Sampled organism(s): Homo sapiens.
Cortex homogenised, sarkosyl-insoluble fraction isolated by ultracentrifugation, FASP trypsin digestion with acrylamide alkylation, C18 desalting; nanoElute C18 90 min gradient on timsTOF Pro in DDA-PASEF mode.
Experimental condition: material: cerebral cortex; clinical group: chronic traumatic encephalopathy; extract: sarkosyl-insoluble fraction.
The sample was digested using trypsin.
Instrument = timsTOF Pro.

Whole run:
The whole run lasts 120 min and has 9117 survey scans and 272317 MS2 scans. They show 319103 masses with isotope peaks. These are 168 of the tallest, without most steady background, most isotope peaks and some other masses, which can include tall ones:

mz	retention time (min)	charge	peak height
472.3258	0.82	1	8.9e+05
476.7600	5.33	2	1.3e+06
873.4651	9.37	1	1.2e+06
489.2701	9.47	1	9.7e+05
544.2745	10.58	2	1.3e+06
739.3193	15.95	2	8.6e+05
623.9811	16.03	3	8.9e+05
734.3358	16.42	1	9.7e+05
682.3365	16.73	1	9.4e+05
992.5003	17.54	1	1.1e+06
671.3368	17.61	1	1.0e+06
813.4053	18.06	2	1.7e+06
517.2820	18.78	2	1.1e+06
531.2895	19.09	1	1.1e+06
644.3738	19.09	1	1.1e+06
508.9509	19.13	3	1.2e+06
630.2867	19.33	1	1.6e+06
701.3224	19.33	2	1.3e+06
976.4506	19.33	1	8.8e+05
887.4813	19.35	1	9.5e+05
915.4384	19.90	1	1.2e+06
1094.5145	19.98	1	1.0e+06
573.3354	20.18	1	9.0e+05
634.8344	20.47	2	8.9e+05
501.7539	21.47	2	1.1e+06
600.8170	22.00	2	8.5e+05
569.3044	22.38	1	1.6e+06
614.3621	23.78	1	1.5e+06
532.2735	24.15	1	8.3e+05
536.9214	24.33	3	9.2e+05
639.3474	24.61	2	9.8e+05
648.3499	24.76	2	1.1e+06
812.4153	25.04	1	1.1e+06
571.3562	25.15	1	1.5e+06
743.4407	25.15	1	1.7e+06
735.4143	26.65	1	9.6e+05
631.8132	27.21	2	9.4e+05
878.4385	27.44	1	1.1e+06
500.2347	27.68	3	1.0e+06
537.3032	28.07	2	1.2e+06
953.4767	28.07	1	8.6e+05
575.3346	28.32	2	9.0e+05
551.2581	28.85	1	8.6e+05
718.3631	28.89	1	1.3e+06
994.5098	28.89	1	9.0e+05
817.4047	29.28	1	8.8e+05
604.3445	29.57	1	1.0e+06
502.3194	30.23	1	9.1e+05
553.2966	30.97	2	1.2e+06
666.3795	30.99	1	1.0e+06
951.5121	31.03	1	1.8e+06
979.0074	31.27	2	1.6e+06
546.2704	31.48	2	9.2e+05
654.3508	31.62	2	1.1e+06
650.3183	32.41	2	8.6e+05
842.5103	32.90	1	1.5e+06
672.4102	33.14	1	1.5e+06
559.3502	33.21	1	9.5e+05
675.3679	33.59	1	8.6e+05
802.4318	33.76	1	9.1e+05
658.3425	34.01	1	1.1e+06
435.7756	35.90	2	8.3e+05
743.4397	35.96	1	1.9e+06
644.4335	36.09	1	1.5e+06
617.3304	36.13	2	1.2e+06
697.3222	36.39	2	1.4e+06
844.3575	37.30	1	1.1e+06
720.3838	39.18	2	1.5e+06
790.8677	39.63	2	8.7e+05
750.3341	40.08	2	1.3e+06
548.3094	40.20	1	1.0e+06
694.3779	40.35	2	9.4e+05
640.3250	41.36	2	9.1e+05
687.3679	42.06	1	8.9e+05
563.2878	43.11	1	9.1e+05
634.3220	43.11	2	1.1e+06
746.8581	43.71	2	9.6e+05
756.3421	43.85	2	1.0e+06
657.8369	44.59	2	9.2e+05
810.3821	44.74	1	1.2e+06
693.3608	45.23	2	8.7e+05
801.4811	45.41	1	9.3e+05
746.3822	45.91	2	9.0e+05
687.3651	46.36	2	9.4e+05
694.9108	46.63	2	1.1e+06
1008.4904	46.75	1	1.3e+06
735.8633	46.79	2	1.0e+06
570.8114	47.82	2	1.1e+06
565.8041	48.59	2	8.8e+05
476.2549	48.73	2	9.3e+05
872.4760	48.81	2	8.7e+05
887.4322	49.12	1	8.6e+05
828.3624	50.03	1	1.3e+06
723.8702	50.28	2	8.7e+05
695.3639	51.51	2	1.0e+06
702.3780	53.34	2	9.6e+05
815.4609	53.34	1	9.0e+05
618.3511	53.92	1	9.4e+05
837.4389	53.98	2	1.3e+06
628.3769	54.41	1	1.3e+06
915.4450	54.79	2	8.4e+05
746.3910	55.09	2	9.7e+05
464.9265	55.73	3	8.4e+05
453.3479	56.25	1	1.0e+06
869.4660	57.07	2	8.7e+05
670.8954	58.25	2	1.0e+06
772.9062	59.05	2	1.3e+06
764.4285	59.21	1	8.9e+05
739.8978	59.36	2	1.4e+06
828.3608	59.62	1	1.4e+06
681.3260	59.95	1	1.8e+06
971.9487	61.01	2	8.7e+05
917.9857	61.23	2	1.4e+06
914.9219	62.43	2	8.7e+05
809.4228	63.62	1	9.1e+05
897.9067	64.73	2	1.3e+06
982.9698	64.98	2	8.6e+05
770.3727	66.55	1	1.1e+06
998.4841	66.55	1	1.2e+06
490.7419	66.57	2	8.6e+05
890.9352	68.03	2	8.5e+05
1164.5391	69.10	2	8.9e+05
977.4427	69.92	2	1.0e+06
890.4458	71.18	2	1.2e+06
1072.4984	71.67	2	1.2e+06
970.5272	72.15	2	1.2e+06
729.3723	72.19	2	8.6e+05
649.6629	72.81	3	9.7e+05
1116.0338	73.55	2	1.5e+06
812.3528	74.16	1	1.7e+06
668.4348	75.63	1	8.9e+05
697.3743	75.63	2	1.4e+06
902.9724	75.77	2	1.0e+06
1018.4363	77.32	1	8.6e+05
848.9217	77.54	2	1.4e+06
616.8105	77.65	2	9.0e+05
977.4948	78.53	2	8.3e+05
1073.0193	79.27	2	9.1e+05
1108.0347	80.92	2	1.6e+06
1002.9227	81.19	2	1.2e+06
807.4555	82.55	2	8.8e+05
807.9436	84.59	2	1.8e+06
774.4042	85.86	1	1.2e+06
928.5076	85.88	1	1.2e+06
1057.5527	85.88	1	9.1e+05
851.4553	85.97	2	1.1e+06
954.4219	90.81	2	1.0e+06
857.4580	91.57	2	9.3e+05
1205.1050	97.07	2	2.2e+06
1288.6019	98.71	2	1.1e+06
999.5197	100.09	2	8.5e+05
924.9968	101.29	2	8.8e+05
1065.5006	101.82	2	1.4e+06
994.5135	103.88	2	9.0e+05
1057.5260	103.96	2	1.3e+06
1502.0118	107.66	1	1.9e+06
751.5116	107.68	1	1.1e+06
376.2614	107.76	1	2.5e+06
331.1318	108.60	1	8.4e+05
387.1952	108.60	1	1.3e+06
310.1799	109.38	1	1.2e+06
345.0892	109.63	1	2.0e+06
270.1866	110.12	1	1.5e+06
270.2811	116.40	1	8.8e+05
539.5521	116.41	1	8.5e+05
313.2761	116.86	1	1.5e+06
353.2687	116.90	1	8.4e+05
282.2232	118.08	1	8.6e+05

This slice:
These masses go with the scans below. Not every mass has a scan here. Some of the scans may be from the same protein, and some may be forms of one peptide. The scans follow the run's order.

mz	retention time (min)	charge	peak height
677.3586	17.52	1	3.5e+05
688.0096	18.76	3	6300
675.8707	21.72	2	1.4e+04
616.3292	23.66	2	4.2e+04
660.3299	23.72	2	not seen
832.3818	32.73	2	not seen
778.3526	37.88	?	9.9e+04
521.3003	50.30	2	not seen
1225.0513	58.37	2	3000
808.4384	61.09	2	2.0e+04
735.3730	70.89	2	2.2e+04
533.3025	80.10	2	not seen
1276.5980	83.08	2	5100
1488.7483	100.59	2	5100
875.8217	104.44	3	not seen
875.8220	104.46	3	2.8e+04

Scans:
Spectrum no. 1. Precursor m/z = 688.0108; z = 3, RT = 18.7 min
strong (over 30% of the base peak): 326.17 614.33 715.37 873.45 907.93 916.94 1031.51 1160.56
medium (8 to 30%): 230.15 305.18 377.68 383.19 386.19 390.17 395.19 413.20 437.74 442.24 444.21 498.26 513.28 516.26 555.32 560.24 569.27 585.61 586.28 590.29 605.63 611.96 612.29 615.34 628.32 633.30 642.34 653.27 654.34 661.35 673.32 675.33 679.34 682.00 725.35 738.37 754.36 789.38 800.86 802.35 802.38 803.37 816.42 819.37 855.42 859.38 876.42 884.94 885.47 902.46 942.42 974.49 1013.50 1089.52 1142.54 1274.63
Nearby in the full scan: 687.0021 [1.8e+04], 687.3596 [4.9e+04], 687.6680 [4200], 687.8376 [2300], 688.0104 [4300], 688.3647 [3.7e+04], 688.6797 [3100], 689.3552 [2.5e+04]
Candidates, best first:
- TKPVESM[Oxidation]LEGTGTTTAHGTK | confident
Protein: Solute carrier family 7 member 14 (SLC7A14, Q8TBB6)
Peak assignments: b2 230.15; y3 305.18; int(PVE) 326.17; b7-18^2 386.19; int(M[Oxidation]LE) 390.17; b7^2 395.19; int(PVES) 413.20; y4 442.24; y5 513.28; b9^2 516.26; b5 555.32; int(PVESM[Oxidation]) 560.24; b11-18^2 586.28; y6 614.33; y13-18^2 628.32; b6 642.34; int(PVESM[Oxidation]L) 673.32; p-18^3 682.00; y7 715.37; y15^2 754.36; b7 789.38; b16-17^2 802.38; y8 816.42; y9-18 855.42; y9 873.45; y18-64^2 884.94; b8 902.46; b18^2 907.93; y18^2 916.94; y10 974.49; b9-18 1013.50; b9 1031.51; y12-18 1142.54; y12 1160.56

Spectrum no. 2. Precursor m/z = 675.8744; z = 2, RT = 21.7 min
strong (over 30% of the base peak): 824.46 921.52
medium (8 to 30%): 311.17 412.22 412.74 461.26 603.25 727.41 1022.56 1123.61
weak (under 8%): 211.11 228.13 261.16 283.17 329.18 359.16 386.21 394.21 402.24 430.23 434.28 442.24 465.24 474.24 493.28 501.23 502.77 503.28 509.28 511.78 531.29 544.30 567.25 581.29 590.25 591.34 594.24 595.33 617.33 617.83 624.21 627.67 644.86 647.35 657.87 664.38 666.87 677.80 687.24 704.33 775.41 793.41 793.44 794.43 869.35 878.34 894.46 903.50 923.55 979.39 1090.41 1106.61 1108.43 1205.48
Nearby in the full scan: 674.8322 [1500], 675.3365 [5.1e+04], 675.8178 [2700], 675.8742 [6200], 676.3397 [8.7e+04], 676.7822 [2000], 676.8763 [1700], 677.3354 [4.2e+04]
Candidates, best first:
- VQTTPPPAVQGQK | probable
Protein: AP2-associated protein kinase 1 (AAK1, Q2M2I8)
Peak assignments: b2-17 211.11; b2 228.13; b3-18 311.17; b3 329.18; a4 402.24; b4-18 412.22; y8^2 412.74; b4 430.23; y4-18 442.24; y9^2 461.26; int(PPAVQ) 493.28; y10-18^2 502.77; b5-18 509.28; y10^2 511.78; y12-18^2 617.33; y12-17^2 617.83; p-18^2 666.87; y7 727.41; y8 824.46; y9 921.52; y10 1022.56; y11 1123.61

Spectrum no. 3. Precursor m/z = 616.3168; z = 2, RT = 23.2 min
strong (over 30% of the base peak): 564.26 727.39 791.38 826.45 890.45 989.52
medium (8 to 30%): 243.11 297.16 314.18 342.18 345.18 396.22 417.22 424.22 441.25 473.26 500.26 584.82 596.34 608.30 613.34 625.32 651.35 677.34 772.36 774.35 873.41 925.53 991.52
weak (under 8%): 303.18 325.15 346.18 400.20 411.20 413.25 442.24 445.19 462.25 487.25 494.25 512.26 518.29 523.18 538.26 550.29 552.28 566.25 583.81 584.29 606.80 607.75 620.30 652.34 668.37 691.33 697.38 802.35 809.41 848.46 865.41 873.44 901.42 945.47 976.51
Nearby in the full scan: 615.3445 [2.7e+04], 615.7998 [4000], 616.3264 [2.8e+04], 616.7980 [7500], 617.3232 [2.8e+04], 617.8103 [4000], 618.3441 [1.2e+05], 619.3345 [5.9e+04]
Candidates, best first:
- GGQVVNLM[Oxidation]NQR | confident
Protein: AP2-associated protein kinase 1 (AAK1, Q2M2I8)
Peak assignments: b3 243.11; y2 303.18; a4 314.18; b4-17 325.15; b4 342.18; y3-17 400.20; a5 413.25; y3 417.22; b5-17 424.22; b5 441.25; y4-64 500.26; b6-17 538.26; y4 564.26; y5-64 613.34; b7-17 651.35; b7 668.37; y5 677.34; y6-64 727.39; y6-17 774.35; y6 791.38; y7-64 826.45; y7 890.45; y8-64 925.53; y8 989.52

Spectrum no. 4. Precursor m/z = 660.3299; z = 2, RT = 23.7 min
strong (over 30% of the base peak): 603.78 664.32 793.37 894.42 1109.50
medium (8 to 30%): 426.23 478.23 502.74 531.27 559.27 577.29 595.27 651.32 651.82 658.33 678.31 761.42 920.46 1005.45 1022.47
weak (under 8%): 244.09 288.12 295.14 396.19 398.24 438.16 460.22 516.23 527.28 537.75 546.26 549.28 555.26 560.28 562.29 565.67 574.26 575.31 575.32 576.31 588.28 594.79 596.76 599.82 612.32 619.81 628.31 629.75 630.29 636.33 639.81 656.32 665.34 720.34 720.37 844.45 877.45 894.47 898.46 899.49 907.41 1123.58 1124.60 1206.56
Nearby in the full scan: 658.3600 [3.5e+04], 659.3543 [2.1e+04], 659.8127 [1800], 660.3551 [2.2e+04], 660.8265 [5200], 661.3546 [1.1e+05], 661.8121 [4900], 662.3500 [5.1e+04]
Candidates, best first:
- LPSQTESVTSN[Deamidated]R | probable
Protein: AP2-associated protein kinase 1 (AAK1, Q2M2I8)
Peak assignments: a4 398.24; b4 426.23; y4-18 460.22; y4 478.23; y9-18^2 502.74; b5 527.28; y10^2 555.26; y5 577.29; y11-18^2 594.79; y11-17^2 595.27; y11^2 603.78; p-18^2 651.32; p-17^2 651.82; b6 656.32; y6 664.32; y7 793.37; y8 894.42; y9-17 1005.45; y9 1022.47; y10 1109.50; y11 1206.56

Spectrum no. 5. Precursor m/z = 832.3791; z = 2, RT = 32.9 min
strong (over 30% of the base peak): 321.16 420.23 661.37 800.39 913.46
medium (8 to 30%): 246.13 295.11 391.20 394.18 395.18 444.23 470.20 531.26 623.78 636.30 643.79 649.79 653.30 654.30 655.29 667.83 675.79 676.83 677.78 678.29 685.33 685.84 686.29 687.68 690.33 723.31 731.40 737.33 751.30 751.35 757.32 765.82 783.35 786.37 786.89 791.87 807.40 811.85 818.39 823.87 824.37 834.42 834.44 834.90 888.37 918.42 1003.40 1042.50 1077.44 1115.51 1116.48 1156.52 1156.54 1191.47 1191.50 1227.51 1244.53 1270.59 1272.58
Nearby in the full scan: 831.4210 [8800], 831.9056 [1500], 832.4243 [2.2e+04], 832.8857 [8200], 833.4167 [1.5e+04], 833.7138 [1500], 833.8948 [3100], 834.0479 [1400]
Candidates, best first:
- M[Oxidation]FVNNEHDLQVC[Propionamide]K | confident
Protein: AP2-associated protein kinase 1 (AAK1, Q2M2I8)
Peak assignments: b2 295.11; y2 321.16; b3 394.18; y3 420.23; y4-17 531.26; y5 661.37; y11-17^2 676.83; y11^2 685.33; y11^2+i 685.84; a6 723.31; b6 751.30; p-64^2 800.39; p-17^2 823.87; b7-64 824.37; b7 888.37; y7 913.46; b8 1003.40; y8 1042.50; b9 1116.48; y9 1156.54; b10-17 1227.51; b10 1244.53; y10 1270.59

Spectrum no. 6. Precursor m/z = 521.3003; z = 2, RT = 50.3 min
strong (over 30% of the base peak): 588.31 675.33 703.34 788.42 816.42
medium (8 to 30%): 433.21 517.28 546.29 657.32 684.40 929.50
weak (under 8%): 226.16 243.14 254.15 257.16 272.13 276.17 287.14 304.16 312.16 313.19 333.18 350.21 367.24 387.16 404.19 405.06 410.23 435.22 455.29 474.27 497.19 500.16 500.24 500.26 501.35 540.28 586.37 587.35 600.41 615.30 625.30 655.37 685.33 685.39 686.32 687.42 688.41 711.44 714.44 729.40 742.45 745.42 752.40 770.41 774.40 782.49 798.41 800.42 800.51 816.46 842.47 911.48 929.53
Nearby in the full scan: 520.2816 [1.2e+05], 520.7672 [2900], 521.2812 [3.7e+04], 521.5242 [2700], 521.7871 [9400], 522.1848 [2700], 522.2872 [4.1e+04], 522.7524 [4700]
Candidates, best first: none found

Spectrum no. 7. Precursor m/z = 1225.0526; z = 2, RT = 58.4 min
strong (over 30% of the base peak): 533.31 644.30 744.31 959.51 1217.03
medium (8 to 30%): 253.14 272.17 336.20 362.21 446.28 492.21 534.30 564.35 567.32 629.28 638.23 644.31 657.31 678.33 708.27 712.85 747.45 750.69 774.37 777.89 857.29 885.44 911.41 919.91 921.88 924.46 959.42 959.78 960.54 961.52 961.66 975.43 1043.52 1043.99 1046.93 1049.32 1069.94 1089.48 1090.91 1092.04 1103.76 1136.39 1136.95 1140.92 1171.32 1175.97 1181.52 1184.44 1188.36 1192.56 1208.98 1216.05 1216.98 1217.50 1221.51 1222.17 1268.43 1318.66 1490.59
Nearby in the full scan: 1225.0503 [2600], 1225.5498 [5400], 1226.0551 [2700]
Candidates, best first:
- DGVEDIDSQGDGSSQPDTISIASR | probable
Protein: Kalirin (KALRN, O60229)
Peak assignments: y4 446.28; y5 533.31; b6 629.28; b7 744.31; y7 747.45; y9 959.51; y21^2 1089.48; p-18^2 1216.05; y13 1318.66; b15 1490.59

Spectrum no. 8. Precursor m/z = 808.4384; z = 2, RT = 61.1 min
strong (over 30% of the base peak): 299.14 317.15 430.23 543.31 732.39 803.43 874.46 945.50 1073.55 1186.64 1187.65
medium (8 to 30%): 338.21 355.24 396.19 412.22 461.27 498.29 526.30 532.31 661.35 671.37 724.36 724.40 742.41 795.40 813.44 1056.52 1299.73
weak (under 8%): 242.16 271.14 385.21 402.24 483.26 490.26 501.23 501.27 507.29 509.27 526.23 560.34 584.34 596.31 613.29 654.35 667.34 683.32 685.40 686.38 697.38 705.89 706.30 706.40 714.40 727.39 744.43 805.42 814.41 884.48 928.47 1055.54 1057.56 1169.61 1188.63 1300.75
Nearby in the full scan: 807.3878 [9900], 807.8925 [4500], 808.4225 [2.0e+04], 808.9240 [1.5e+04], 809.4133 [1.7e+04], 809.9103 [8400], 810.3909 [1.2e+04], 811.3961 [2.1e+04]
Candidates, best first:
- STQLLQAAAAEASLNK | confident
Protein: AP2-associated protein kinase 1 (AAK1, Q2M2I8)
Peak assignments: int(QAA) 271.14; b3-18 299.14; b3 317.15; a4 402.24; b4-18 412.22; b4 430.23; y4 461.27; b5-17 526.30; y5 532.31; b5 543.31; b6-17 654.35; y6 661.35; b6 671.37; y14-17^2 705.89; y14^2 714.40; b7-18 724.40; y7 732.39; b7 742.41; y8 803.43; b8 813.44; y9 874.46; b9 884.48; y10-17 928.47; y10 945.50; y11-18 1055.54; y11-17 1056.52; y11 1073.55; y12-17 1169.61; y12 1186.64; y12+i 1187.65; y13 1299.73

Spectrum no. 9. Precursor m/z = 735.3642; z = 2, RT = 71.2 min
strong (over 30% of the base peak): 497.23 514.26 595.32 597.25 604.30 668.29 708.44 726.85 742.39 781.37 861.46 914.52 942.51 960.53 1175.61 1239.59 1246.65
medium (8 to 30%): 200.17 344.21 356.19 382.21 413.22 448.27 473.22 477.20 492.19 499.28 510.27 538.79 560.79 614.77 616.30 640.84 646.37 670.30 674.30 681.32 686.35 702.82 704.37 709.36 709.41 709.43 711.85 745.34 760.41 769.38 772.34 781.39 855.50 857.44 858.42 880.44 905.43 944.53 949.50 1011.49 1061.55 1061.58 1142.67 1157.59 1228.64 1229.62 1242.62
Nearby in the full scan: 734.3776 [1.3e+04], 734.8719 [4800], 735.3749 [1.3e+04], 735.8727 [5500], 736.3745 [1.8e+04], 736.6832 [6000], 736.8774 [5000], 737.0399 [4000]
Candidates, best first:
- MVIDMVLATDM[Oxidation]SK | probable
Protein: 3',5'-cyclic-AMP phosphodiesterase 4A (PDE4A, P27815) (or a close relative)
Peak assignments: y9-18^2 497.23; y5 597.25; y6 668.29; p-17^2 726.85; y7 781.37; y8 880.44; y9 1011.49; y11 1239.59

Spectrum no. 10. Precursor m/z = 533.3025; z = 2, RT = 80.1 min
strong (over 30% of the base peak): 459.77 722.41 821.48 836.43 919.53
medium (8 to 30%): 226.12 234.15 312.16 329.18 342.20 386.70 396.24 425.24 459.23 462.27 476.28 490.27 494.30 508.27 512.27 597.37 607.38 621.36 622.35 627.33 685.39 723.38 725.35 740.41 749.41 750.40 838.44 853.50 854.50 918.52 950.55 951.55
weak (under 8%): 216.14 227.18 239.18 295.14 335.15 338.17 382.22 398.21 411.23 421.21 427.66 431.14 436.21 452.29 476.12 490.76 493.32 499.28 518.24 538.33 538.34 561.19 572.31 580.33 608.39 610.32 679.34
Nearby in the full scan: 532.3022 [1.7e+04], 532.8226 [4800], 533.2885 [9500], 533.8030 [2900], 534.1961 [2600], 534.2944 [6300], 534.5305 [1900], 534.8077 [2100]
Candidates, best first:
- FPVDILFSK | confident
Protein: Pre-mRNA-splicing factor ATP-dependent RNA helicase PRP16 (DHX38, Q92620)
Peak assignments: y2-18 216.14; int(PVD) 312.16; int(DIL) 342.20; int(PVDI) 425.24; b4 459.23; y8^2 459.77; y4-18 476.28; y4 494.30; int(PVDIL) 538.33; b5 572.31; y5 607.38; b6 685.39; y6 722.41; y7 821.48; y8 918.52

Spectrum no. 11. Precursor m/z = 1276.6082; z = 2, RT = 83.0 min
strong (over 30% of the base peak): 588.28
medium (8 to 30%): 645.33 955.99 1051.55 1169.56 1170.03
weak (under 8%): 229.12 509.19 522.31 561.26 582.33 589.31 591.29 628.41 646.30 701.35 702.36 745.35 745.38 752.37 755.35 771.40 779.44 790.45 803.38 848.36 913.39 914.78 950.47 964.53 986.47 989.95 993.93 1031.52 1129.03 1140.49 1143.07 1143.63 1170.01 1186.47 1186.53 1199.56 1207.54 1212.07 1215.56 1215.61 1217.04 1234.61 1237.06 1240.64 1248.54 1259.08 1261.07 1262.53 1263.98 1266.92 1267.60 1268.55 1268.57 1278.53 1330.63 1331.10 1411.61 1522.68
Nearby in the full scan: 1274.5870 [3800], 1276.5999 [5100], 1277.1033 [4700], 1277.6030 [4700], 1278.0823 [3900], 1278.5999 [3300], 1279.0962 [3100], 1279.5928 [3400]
Candidates, best first:
- TLPFGESQVAIC[Propionamide]DGNFTIPDNSR | possible
Protein: AP2-associated protein kinase 1 (AAK1, Q2M2I8) (or a close relative), if the peptide is right
Peak assignments: y5 588.28; b6 645.33; y6 701.35; y21^2 1169.56; p-18^2 1267.60; y13 1522.68

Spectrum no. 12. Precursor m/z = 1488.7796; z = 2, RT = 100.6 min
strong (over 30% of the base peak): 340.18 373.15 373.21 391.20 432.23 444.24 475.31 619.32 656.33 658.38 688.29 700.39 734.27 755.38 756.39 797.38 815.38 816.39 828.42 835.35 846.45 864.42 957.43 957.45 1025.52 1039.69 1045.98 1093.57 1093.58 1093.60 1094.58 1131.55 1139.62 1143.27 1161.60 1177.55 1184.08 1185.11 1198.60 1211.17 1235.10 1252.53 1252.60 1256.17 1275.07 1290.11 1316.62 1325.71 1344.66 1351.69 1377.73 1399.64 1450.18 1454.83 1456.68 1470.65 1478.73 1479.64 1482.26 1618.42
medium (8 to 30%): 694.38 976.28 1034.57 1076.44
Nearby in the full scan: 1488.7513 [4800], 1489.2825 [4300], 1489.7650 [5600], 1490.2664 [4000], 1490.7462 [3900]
Candidates, best first:
- GGQTVDSGLPLLSVSDPFIPLQVPDAPEK | probable
Protein: AP2-associated protein kinase 1 (AAK1, Q2M2I8)
Peak assignments: y3 373.21; y4 444.24; y6 656.33; y7 755.38; b9-18 797.38; b9 815.38; b11 1025.52; y10 1093.58

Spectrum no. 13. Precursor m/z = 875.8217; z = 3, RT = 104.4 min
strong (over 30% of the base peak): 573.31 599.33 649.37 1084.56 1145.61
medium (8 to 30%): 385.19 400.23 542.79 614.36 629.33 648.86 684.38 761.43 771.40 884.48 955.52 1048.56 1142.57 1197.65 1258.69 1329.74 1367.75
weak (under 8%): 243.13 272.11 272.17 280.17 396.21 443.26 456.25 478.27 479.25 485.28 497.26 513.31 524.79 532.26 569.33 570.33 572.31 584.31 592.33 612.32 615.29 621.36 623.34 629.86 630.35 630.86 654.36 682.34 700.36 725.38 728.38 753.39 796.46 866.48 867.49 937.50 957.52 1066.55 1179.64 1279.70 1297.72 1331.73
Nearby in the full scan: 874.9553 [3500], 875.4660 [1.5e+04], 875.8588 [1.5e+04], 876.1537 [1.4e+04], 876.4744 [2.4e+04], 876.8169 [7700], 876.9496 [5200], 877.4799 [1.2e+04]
Candidates, best first:
- LGSGSVQAALAELVALPC[Propionamide]LFTLQPR | probable
Protein: Neurocan core protein (NCAN, O14594)
Peak assignments: int(EL) 243.13; int(PC[Propionamide]) 272.11; y2 272.17; int(LPC[Propionamide]) 385.19; y3 400.23; y4 513.31; y8^2 524.79; int(PC[Propionamide]LF) 532.26; y9^2 573.31; y5 614.36; b7 629.33; y10^2 629.86; b8 700.36; b9-18 753.39; y6 761.43; b9 771.40; b10-18 866.48; b10 884.48; b11-18 937.50; b11 955.52; y8 1048.56; b12-18 1066.55; b12 1084.56; y9 1145.61; b13-18 1179.64; b13 1197.65; y10 1258.69; b14-17 1279.70; y11 1329.74; b15 1367.75

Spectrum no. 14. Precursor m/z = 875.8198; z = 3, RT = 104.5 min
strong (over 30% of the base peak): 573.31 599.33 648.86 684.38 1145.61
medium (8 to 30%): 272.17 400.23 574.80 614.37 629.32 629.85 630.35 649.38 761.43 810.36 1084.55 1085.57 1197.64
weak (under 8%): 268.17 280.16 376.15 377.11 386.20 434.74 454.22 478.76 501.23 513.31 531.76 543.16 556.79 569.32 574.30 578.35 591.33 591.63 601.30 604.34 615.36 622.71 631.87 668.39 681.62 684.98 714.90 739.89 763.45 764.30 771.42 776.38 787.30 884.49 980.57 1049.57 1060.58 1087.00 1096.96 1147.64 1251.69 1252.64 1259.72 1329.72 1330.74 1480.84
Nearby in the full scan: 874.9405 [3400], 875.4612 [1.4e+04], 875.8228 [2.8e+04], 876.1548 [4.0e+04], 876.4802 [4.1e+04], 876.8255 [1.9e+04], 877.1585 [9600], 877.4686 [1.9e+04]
Same precursor as scan 13 and at about the same time. Recurring here: scan 13's y3, y4, y5, y6, y9, y9^2, y10^2 and y11.
Candidates, best first:
- LGSGSVQAALAELVALPC[Propionamide]LFTLQPR | probable
Protein: Neurocan core protein (NCAN, O14594)
Peak assignments: y2 272.17; y3 400.23; y4 513.31; y9^2 573.31; y5 614.37; b7 629.32; y10^2 629.85; y12^2 714.90; y6 761.43; b10 884.49; b12 1084.55; y9 1145.61; y21-17^2 1147.64; b13 1197.64; y11 1329.72; y11+i 1330.74; b16 1480.84

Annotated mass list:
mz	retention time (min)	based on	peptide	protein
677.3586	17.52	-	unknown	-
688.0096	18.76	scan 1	TKPVESM[Oxidation]LEGTGTTTAHGTK	SLC7A14
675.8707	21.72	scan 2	VQTTPPPAVQGQK	AAK1
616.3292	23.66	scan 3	GGQVVNLM[Oxidation]NQR	AAK1
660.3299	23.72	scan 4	LPSQTESVTSN[Deamidated]R	AAK1
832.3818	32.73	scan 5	M[Oxidation]FVNNEHDLQVC[Propionamide]K	AAK1
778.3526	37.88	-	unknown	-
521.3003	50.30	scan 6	unknown	-
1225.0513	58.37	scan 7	DGVEDIDSQGDGSSQPDTISIASR	KALRN
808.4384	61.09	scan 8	STQLLQAAAAEASLNK	AAK1
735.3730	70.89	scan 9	MVIDMVLATDM[Oxidation]SK	PDE4A (or a close relative)
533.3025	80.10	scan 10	FPVDILFSK	DHX38
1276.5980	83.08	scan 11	TLPFGESQVAIC[Propionamide]DGNFTIPDNSR (uncertain)	AAK1 (or a close relative), if the peptide is right
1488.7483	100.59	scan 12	GGQTVDSGLPLLSVSDPFIPLQVPDAPEK	AAK1
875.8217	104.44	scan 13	LGSGSVQAALAELVALPC[Propionamide]LFTLQPR	NCAN
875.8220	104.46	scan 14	LGSGSVQAALAELVALPC[Propionamide]LFTLQPR	NCAN

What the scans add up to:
- Scans 2, 3, 4, 5, 8 and 12: 6 peptides of AP2-associated protein kinase 1 (AAK1, Q2M2I8). These scans cover residues 76-88, 131-141, 603-615, 652-667, 762-790 and 844-855 of its 961 residues. Scan 11 may belong here too.